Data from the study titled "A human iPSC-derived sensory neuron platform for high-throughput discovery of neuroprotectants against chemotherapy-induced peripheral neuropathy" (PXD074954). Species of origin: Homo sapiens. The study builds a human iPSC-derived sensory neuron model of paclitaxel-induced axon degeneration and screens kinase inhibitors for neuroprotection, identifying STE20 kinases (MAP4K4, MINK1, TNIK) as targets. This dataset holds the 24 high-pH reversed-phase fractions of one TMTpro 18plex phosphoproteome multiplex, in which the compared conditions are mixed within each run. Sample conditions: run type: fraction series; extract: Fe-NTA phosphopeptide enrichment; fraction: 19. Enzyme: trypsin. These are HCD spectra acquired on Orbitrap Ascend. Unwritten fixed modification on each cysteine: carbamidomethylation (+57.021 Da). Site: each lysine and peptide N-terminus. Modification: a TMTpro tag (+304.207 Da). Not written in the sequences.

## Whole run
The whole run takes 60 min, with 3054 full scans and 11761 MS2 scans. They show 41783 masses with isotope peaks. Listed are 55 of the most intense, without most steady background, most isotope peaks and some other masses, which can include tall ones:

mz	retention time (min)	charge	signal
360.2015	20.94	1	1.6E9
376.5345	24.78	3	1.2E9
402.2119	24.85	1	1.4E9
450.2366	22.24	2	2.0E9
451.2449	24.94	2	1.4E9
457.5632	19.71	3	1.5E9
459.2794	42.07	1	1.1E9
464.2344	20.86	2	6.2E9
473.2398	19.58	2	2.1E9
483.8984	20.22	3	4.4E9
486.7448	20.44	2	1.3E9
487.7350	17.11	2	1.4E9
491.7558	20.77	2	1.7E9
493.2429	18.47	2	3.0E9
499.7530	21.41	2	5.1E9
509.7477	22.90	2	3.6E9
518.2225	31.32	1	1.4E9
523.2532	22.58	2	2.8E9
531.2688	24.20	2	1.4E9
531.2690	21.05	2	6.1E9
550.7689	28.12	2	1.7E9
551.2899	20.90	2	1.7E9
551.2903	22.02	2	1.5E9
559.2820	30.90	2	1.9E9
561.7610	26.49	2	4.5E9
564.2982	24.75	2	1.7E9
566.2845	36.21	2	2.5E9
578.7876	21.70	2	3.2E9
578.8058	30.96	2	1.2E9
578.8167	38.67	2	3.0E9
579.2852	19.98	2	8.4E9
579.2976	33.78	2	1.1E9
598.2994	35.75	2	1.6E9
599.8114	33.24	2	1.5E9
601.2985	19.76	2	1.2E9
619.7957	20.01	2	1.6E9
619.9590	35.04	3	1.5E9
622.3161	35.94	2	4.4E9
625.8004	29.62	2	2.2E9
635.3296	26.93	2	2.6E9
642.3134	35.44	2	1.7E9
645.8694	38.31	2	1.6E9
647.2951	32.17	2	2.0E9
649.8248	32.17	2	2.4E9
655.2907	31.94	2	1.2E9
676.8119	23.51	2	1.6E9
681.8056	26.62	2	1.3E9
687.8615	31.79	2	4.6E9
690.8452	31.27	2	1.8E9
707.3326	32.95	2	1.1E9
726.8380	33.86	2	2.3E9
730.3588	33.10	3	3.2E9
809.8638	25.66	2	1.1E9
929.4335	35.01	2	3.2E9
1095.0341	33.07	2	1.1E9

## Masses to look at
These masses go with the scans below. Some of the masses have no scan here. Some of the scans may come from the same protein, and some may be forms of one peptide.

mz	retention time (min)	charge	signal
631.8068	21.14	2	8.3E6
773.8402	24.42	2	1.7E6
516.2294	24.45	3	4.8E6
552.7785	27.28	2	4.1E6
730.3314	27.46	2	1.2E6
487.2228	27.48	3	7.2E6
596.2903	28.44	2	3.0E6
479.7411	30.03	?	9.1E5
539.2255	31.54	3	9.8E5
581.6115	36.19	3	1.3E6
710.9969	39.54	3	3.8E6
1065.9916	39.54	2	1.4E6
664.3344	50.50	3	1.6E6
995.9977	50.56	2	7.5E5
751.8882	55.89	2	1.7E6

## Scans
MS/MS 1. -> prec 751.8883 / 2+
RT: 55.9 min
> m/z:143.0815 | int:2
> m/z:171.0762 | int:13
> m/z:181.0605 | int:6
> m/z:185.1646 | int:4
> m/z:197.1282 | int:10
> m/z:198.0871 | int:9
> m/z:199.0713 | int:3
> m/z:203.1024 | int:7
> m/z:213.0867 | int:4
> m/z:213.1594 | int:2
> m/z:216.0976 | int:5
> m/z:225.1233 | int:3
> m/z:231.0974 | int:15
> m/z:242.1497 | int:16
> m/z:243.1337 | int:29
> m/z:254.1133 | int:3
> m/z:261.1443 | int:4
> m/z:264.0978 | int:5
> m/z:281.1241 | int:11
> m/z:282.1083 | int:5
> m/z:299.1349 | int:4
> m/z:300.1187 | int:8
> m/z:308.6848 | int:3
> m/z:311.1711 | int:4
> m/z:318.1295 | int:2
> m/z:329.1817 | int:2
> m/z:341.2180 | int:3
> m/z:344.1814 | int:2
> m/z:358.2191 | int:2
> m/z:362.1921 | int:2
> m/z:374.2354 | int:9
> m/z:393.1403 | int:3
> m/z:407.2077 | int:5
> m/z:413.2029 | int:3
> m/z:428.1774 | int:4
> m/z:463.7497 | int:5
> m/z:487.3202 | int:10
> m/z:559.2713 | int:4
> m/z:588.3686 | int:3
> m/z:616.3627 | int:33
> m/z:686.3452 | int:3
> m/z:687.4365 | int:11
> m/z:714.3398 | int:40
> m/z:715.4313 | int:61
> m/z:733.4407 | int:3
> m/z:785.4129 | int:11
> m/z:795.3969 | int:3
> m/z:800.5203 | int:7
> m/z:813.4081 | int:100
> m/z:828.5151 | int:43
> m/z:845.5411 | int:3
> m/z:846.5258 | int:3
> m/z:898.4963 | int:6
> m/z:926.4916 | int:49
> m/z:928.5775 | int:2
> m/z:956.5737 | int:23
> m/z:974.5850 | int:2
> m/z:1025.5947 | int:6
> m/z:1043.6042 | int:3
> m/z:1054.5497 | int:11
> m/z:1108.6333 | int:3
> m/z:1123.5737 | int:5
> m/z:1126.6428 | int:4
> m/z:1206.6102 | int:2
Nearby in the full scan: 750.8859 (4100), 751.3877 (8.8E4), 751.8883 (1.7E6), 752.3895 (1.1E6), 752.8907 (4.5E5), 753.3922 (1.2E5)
Top candidate: S[Phospho]LEVIQSTEL
Chance of being right: 99%
Ion assignments:
y2 +EL	261.1443
y3 +T	362.1921
b3 +S[Phospho]LE	714.3398
b4 +V	813.4081
b5 +I	926.4916
b6 +Q	1054.5497
y2-18	243.1337
y3-18	344.1814
y5-18	559.2713
b2-98	487.3202
b3-98	616.3627
b4-98	715.4313
b4-18	795.3969
b5-98	828.5151
b6-98	956.5737
b7-98	1043.6042
b7-18	1123.5737
a3	686.3452
a4	785.4129
a5	898.4963
int(VI-28)	185.1646
int(QS-18)	198.0871
int(TE-28)	203.1024
int(TE-18)	213.0867
int(VI)	213.1594
int(QS)	216.0976
int(TE)	231.0974
int(IQ)	242.1497
int(STE-18)	300.1187
int(IQS-18)	311.1711
int(STE)	318.1295
int(IQS)	329.1817
int(VIQ)	341.2180

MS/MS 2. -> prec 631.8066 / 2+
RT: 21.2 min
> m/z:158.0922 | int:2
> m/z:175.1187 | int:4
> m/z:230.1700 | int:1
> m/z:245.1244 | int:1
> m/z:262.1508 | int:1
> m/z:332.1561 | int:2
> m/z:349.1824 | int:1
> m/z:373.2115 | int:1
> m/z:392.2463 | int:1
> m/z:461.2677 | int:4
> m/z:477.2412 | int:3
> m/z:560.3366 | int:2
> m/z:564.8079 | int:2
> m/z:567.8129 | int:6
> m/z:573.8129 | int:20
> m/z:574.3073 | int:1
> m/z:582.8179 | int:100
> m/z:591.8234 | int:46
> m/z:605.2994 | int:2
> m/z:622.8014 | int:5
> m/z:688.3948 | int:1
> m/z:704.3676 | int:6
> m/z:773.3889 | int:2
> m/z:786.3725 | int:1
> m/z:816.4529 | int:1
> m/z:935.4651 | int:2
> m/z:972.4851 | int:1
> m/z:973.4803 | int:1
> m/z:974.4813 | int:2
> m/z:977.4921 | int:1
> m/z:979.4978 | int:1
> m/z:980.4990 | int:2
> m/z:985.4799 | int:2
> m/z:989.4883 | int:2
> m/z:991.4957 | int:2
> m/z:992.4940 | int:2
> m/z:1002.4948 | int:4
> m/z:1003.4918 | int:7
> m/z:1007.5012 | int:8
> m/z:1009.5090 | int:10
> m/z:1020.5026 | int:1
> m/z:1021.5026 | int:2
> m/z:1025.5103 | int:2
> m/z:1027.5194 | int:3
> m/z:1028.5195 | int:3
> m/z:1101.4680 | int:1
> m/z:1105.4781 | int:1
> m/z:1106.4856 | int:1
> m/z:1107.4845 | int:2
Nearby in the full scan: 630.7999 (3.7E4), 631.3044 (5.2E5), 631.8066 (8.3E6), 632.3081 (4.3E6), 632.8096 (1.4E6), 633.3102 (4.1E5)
Top candidate: SS[Phospho]VQGASSR
Chance of being right: 98%
Ion assignments:
y1 +R	175.1187
y2 +S	262.1508
y3 +S	349.1824
y5 +GA	477.2412
y6 +Q	605.2994
y7 +V	704.3676
b1 +S	392.2463
b4 +S[Phospho]VQ	786.3725
y1-17	158.0922
y2-17	245.1244
y3-17	332.1561
y8-98	773.3889
b2-98	461.2677
b3-98	560.3366
b4-98	688.3948
b6-98	816.4529
precursor-98^2	582.8179
precursor-18^2	622.8014

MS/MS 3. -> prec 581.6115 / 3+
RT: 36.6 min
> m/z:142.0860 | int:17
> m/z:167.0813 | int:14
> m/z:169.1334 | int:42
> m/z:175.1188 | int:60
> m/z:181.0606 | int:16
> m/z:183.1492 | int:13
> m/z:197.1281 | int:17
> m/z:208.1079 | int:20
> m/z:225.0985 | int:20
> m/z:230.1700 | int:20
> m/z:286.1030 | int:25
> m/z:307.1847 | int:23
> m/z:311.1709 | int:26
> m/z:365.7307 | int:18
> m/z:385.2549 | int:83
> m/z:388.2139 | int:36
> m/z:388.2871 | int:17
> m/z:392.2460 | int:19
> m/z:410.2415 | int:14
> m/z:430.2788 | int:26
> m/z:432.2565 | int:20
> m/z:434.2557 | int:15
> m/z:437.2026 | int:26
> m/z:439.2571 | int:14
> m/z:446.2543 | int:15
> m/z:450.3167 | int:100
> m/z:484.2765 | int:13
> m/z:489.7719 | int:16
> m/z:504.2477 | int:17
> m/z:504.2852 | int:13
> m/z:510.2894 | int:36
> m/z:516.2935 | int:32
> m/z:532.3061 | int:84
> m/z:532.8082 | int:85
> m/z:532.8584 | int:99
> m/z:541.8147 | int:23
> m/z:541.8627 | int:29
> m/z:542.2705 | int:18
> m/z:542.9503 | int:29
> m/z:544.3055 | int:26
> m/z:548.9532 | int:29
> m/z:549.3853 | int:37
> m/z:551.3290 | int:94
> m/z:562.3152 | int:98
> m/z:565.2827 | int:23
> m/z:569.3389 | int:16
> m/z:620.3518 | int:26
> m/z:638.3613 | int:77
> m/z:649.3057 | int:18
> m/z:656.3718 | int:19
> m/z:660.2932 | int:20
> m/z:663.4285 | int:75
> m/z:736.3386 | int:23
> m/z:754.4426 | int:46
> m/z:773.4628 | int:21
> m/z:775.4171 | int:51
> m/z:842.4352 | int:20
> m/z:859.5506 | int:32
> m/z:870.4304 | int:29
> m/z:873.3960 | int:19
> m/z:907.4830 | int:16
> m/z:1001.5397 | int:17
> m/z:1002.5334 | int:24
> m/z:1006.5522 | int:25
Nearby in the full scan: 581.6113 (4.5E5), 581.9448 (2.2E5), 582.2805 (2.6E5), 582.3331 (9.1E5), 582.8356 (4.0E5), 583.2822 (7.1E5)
Top candidate: SS[Phospho]TPLHSPS[Phospho]PIR
Chance of being right: 50%
Other possibilities: SST[Phospho]PLHSPS[Phospho]PIR, 40%
Positional isomers that this scan does not fully resolve.
Ion assignments (top candidate):
y1 +R	175.1188
y3 +PI	385.2549
y5 +PS[Phospho]	649.3057
y6 +S	736.3386
y7 +H	873.3960
y7^2	437.2026
y9^2 +PL	542.2705
b1 +S	392.2460
b3 +S[Phospho]T	660.2932
b5 +PL	870.4304
b6^2 +H	504.2477
y5-98	551.3290
y6-98	638.3613
y7-98	775.4171
y7-98^2	388.2139
b3-98	562.3152
a5	842.4352
precursor-98^3	548.9532

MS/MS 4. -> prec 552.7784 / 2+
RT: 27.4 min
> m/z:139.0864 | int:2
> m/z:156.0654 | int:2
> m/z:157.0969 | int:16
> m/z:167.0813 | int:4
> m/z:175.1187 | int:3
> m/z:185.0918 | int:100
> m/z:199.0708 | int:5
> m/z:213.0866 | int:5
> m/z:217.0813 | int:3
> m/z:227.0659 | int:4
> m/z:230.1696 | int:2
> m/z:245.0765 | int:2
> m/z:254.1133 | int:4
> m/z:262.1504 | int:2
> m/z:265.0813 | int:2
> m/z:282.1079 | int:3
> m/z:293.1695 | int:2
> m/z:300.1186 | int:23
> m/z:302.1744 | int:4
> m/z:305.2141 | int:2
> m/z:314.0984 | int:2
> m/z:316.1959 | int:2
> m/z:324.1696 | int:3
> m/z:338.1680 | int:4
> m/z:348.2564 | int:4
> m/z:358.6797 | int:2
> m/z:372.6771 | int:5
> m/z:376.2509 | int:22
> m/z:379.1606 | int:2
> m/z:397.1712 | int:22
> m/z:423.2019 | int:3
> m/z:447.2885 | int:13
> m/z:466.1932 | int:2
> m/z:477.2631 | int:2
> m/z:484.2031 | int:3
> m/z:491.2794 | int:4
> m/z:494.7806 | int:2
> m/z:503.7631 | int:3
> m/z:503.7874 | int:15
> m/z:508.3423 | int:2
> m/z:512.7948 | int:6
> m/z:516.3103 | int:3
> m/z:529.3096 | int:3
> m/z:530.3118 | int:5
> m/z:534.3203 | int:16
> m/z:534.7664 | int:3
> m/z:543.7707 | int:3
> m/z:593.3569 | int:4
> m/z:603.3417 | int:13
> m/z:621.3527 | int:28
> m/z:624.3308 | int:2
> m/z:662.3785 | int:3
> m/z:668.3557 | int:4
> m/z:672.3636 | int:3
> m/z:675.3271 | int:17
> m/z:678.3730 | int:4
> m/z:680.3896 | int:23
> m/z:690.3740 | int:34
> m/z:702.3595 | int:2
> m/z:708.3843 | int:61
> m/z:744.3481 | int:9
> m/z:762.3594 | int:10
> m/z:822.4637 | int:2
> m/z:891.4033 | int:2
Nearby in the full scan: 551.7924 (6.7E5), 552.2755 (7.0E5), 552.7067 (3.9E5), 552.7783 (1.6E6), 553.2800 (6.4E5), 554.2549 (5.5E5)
Top candidate: AASSSPDS[Dehydrated]P
Chance of being right: 90%
Ion assignments:
y2 +S[Dehydrated]P	185.0918
y3 +D	300.1186
y4 +P	397.1712
y5 +S	484.2031
b1 +A	376.2509
b2 +A	447.2885
b3 +S	534.3203
b4 +S	621.3527
b5 +S	708.3843
y2-18	167.0813
y3-18	282.1079
y4-18	379.1606
y5-18	466.1932
b3-18	516.3103
b4-18	603.3417
b5-18	690.3740
a1	348.2564
a4	593.3569
a5	680.3896
precursor-18^2	543.7707
int(PD)	213.0866
intact tag	305.2141

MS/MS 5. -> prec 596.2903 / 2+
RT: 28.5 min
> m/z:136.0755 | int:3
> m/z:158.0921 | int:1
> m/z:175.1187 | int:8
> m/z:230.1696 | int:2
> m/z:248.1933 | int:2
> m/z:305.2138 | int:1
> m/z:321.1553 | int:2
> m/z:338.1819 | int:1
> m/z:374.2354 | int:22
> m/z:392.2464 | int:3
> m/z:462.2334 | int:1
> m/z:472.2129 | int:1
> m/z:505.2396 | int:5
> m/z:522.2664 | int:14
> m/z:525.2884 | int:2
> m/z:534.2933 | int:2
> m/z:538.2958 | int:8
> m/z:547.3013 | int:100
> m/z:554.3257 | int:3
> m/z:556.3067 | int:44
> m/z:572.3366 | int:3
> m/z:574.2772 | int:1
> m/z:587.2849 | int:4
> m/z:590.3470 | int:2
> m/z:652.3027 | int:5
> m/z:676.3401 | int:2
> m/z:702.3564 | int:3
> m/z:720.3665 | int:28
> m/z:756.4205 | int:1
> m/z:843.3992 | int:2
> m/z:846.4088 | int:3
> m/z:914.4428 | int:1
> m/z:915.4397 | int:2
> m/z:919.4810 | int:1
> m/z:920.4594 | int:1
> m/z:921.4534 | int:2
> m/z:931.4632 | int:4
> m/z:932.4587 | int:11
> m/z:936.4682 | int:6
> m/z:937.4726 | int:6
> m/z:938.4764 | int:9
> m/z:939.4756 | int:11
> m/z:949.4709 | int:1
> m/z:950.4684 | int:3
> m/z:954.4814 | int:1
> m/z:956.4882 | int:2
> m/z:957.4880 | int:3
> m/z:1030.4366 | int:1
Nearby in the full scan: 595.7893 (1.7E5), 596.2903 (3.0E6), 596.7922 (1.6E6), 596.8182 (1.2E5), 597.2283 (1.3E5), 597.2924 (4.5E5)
Top candidate: S[Phospho]PTPSYR
Chance of being right: 99%
Ion assignments:
y1 +R	175.1187
y2 +Y	338.1819
y4 +PS	522.2664
y6 +PT	720.3665
b1 +S[Phospho]	472.2129
y1-17	158.0921
y2-17	321.1553
y4-17	505.2396
y6-18	702.3564
b3-98	572.3366
b3-18	652.3027
b5-98	756.4205
b6-98	919.4810
precursor-98^2	547.3013
precursor-18^2	587.2849
immonium Y	136.0755
intact tag	305.2138

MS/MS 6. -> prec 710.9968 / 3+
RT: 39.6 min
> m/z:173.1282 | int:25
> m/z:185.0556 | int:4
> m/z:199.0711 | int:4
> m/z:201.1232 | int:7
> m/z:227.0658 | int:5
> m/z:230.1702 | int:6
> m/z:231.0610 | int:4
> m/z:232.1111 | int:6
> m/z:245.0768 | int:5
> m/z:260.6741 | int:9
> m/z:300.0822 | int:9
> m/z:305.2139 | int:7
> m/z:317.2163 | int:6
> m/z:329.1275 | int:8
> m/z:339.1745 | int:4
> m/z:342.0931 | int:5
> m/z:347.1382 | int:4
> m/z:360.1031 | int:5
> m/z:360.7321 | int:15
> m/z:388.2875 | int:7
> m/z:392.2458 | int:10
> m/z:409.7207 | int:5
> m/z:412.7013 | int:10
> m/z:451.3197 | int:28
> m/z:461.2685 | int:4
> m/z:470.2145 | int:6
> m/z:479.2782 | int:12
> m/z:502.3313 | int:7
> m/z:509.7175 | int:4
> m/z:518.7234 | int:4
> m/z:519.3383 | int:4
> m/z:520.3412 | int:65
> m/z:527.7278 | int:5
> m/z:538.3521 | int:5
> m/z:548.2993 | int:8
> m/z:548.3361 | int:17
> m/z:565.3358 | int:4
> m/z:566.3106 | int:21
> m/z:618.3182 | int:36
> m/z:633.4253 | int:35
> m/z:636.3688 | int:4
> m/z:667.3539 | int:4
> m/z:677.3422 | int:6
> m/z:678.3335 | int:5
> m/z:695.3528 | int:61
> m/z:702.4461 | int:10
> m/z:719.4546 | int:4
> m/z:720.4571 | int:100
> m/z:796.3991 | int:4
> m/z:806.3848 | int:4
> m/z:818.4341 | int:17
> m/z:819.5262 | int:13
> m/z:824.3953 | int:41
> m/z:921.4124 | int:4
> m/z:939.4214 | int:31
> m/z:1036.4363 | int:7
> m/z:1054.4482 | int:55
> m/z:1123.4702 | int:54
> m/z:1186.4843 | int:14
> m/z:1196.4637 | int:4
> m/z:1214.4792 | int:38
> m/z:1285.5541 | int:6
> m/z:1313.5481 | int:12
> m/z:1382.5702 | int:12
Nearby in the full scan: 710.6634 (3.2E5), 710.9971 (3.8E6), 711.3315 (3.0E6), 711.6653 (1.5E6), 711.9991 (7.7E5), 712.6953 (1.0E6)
Top candidate: SSSEEDDCVSLS[Phospho]K
Chance of being right: 99%
Ion assignments:
y1 +K	451.3197
y2 +S[Phospho]	618.3182
y4 +SL	818.4341
y4^2	409.7207
b1 +S	392.2458
b2 +S	479.2782
b3 +S	566.3106
b4 +E	695.3528
b5 +E	824.3953
b6 +D	939.4214
b7 +D	1054.4482
b8 +C	1214.4792
b9 +V	1313.5481
y2-98	520.3412
y2-98^2	260.6741
y3-98	633.4253
y3-98^2	317.2163
y4-98	720.4571
y4-98^2	360.7321
y5-98	819.5262
b2-18	461.2685
b3-18	548.2993
b4-18	677.3422
b5-18	806.3848
b6-18	921.4124
b7-18	1036.4363
b8-18	1196.4637
b10-18	1382.5702
a4	667.3539
a5	796.3991
a8	1186.4843
a9	1285.5541
precursor-98^3	678.3335
int(SL-28)	173.1282
int(SL)	201.1232
int(ED-18)	227.0658
int(DD)	231.0610
int(ED)	245.0768
int(CVS-18)	329.1275
int(EDD-18)	342.0931
int(CVS)	347.1382
int(EDD)	360.1031
intact tag	305.2139

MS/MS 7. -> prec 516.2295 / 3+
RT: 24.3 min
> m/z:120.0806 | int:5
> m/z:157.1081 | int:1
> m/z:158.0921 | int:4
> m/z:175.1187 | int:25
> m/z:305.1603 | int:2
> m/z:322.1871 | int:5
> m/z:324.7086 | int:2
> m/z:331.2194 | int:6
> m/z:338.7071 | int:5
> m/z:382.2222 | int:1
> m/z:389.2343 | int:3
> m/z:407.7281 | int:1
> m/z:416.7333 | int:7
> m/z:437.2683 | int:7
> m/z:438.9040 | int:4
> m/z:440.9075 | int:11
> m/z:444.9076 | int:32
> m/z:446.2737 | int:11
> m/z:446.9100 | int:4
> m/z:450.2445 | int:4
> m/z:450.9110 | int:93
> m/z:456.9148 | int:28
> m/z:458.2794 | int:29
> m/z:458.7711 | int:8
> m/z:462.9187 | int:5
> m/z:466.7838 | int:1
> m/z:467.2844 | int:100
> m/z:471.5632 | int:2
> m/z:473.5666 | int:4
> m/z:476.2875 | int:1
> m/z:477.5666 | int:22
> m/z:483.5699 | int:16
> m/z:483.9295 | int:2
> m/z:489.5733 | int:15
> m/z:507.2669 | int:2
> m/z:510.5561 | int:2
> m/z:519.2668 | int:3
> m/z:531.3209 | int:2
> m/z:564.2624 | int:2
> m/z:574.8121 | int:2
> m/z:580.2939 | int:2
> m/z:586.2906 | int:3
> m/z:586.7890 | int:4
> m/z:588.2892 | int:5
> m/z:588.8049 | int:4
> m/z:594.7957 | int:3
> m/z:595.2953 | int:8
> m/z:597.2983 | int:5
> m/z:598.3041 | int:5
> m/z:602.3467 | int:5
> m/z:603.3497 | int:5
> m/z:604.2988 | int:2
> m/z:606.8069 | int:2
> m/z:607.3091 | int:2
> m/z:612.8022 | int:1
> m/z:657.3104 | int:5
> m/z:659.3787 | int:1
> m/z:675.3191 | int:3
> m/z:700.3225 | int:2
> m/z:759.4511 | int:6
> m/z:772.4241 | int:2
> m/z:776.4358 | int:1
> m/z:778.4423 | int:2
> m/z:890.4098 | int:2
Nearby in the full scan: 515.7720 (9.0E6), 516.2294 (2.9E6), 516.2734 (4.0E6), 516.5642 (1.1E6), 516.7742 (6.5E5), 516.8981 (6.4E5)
Top candidate: RSQSS[Phospho]S[Phospho]QFR
Chance of being right: 85%
Other possibilities: RSQS[Phospho]SS[Phospho]QFR, 5%
Positional isomers that this scan does not fully resolve.
Ion assignments (top candidate):
y1 +R	175.1187
y2 +F	322.1871
y3 +Q	450.2445
b3^2 +RSQ	338.7071
b4^2 +S	382.2222
y1-18	157.1081
y1-17	158.0921
y2-17	305.1603
y4-98	519.2668
b2-17	531.3209
b3-17	659.3787
b5-98^2	416.7333
b7-98^2	564.2624
precursor-98^3	483.5699
precursor-17^3	510.5561
immonium F	120.0806

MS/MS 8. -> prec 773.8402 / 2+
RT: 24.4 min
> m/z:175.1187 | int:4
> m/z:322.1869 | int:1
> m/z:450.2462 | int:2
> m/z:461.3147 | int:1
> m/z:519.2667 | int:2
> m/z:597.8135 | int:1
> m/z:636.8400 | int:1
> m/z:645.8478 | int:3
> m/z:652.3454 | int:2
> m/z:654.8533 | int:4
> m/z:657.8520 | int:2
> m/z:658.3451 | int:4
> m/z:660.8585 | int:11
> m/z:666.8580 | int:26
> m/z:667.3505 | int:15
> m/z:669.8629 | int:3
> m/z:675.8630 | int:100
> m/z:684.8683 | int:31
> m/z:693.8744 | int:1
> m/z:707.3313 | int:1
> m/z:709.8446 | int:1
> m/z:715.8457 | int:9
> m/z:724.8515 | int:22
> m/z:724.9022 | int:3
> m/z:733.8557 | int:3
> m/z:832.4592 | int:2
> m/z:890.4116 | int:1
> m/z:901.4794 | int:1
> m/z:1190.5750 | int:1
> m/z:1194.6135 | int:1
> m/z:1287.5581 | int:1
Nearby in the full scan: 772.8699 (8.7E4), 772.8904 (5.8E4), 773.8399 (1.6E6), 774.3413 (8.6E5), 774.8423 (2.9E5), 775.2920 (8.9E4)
Top candidate: RS[Phospho]QSSS[Phospho]QFR
Chance of being right: 40%
Other possibilities: RSQSS[Phospho]S[Phospho]QFR, 30%; RSQS[Phospho]SS[Phospho]QFR, 20%
Positional isomers that this scan does not fully resolve.
Ion assignments (top candidate):
y1 +R	175.1187
y2 +F	322.1869
y3 +Q	450.2462
b1 +R	461.3147
y4-98	519.2667
b5-98	832.4592
precursor-98^2	724.8515

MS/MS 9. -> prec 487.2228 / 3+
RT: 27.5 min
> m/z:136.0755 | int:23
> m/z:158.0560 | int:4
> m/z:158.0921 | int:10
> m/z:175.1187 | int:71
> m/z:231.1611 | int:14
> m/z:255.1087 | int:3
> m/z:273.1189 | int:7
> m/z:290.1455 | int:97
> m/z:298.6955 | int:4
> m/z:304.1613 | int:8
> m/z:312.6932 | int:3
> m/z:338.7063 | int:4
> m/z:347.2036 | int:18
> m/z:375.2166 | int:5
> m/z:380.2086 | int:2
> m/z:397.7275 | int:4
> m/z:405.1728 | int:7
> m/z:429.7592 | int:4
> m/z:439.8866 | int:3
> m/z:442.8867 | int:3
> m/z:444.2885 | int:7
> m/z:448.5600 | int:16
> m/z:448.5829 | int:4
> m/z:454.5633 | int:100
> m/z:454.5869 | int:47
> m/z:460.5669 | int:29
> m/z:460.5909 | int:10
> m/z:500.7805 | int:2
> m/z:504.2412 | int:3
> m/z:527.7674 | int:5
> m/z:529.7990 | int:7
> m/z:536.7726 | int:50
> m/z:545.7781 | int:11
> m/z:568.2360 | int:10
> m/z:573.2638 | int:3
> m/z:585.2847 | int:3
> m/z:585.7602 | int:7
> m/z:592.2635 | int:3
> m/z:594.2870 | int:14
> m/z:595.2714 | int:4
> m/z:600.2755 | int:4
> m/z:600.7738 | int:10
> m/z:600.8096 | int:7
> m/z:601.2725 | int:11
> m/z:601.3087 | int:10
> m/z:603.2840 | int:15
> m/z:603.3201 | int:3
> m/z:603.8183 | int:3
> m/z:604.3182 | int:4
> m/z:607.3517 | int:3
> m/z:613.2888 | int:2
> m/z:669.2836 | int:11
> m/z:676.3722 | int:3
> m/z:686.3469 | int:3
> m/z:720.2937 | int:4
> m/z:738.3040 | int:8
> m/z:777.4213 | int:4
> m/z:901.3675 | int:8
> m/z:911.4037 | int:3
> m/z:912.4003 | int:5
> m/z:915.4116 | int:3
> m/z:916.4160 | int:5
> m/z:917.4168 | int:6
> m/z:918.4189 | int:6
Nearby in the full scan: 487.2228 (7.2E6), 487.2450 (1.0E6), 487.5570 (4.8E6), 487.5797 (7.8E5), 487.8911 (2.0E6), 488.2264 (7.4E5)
Top candidate: RYS[Phospho]TYDDR
Chance of being right: 99%
Ion assignments:
y1 +R	175.1187
y2 +D	290.1455
y3 +D	405.1728
y4 +Y	568.2360
y5 +T	669.2836
b1^2 +R	231.1611
b2^2 +Y	312.6932
b6^2	585.7602
y1-17	158.0921
y2-17	273.1189
y6-98	738.3040
y7-98	901.3675
b2-17	607.3517
b3-98^2	347.2036
b4-98^2	397.7275
b6-98^2	536.7726
b7-98^2	594.2870
precursor-98^3	454.5633
immonium Y	136.0755

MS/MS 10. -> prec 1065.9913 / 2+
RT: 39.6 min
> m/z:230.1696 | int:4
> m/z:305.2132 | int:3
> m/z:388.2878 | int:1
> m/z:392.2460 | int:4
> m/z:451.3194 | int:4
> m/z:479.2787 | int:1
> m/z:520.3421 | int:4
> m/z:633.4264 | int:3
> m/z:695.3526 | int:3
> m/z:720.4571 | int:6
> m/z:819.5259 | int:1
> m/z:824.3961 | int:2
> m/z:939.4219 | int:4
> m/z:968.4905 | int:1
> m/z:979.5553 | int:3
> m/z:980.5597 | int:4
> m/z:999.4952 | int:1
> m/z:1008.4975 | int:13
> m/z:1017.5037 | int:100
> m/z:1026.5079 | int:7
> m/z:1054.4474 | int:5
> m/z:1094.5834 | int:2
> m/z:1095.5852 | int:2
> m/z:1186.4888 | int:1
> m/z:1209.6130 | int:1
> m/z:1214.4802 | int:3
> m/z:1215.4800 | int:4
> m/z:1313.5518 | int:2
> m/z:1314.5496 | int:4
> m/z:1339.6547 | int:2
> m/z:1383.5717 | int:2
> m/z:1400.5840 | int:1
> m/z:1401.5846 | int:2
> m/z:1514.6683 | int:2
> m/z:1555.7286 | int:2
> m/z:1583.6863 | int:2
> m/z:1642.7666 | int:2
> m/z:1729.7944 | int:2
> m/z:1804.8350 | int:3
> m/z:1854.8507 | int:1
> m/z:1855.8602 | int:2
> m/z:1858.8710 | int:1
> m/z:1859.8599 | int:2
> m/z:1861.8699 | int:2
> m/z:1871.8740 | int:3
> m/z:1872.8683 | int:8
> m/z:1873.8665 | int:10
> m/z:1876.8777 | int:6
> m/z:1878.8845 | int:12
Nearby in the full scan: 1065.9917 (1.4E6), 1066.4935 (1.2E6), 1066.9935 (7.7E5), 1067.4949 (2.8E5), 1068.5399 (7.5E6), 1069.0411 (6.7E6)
The same neutral mass as scan 6, at another charge and at about the same time. Recurring here: that scan's b2, b4, b5, b6, b7, b8, b9 and y1.
Top candidate: SSSEEDDCVSLS[Phospho]K
Chance of being right: 99%
Ion assignments:
y1 +K	451.3194
b1 +S	392.2460
b2 +S	479.2787
b4 +SE	695.3526
b5 +E	824.3961
b6 +D	939.4219
b7 +D	1054.4474
b8 +C	1214.4802
b9 +V	1313.5518
b10 +S	1400.5840
y2-98	520.3421
y3-98	633.4264
y4-98	720.4571
y5-98	819.5259
y6-98	979.5553
y7-98	1094.5834
y8-98	1209.6130
a8	1186.4888
intact tag	305.2132
y7-98 13C	1095.5852
b8 13C	1215.4800

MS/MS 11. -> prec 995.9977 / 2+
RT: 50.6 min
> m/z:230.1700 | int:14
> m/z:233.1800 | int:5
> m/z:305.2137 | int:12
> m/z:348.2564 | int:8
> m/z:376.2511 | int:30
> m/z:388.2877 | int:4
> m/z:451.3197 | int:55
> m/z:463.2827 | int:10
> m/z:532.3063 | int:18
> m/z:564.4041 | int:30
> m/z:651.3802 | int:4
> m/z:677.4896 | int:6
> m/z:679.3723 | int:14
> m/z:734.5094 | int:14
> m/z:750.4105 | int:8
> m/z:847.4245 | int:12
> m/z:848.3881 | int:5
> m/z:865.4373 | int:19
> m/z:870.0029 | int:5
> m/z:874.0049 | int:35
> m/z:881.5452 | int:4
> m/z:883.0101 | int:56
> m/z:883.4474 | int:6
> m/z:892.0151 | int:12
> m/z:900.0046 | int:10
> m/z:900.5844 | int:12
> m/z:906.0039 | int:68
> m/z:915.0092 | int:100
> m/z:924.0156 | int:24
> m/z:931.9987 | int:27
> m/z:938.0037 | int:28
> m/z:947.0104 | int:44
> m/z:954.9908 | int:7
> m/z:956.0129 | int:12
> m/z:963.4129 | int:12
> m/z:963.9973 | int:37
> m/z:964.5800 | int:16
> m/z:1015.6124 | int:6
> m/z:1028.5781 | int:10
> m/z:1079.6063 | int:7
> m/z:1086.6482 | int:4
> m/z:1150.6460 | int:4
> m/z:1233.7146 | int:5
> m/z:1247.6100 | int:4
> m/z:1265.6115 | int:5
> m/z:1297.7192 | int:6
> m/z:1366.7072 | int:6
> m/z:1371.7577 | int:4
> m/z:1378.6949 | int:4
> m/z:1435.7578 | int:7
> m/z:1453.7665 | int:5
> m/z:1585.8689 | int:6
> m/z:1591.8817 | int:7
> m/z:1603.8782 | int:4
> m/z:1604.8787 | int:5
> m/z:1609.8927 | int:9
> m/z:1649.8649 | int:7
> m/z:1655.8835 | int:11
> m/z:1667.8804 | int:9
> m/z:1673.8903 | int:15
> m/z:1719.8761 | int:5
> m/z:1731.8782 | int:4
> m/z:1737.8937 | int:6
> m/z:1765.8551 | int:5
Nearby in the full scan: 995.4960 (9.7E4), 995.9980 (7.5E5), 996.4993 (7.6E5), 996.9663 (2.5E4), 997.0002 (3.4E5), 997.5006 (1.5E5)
Top candidate: ASS[Phospho]FADM[Oxidation]M[Oxidation]GILK
Chance of being right: 98%
Ion assignments:
y1 +K	451.3197
y2 +L	564.4041
y3 +I	677.4896
y4 +G	734.5094
y5 +M[Oxidation]	881.5452
y6 +M[Oxidation]	1028.5781
b1 +A	376.2511
b2 +S	463.2827
b5 +S[Phospho]FA	848.3881
b6 +D	963.4129
y6-64	964.5800
y7-64	1079.6063
y8-64	1150.6460
y9-64	1297.7192
b3-98	532.3063
b4-98	679.3723
b5-98	750.4105
b6-98	865.4373
a1	348.2564
precursor-98^2	947.0104
precursor-64^2	963.9973
intact tag	305.2137

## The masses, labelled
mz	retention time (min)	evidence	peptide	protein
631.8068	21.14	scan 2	SS[Phospho]VQGASSR	BAG3
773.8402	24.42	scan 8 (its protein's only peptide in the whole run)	RS[Phospho]QSSS[Phospho]QFR (site uncertain)	PPP2R5E (rests on one peptide)
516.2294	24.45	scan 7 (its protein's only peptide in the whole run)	RSQSS[Phospho]S[Phospho]QFR (site uncertain)	PPP2R5E (rests on one peptide)
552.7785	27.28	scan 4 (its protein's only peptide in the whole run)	AASSSPDS[Dehydrated]P	FAM133B (rests on one peptide)
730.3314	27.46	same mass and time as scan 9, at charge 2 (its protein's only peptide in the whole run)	RYS[Phospho]TYDDR	TNFAIP1 (rests on one peptide)
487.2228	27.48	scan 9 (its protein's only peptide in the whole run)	RYS[Phospho]TYDDR	TNFAIP1 (rests on one peptide)
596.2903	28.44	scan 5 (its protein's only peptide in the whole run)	S[Phospho]PTPSYR	DHX38 (or a close relative) (rests on one peptide)
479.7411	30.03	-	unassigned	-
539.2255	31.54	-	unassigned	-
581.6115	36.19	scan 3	SS[Phospho]TPLHSPS[Phospho]PIR (site uncertain)	BAG3
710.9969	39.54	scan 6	SSSEEDDCVSLS[Phospho]K	MTFR1L
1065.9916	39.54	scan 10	SSSEEDDCVSLS[Phospho]K	MTFR1L
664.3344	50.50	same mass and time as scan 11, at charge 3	ASS[Phospho]FADM[Oxidation]M[Oxidation]GILK	MTFR1L
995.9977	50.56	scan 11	ASS[Phospho]FADM[Oxidation]M[Oxidation]GILK	MTFR1L
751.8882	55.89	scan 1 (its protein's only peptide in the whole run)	S[Phospho]LEVIQSTEL	SLC2A11 (rests on one peptide)

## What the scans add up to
- Scans 2 and 3: 2 peptides of BAG family molecular chaperone regulator 3 (BAG3, O95817). These scans cover residues 268-276 and 283-294 of its 575 residues.
- Scans 6, 10 and 11: 2 peptides of Mitochondrial fission regulator 1-like (MTFR1L, Q9H019). These scans cover residues 223-247 of its 292 residues.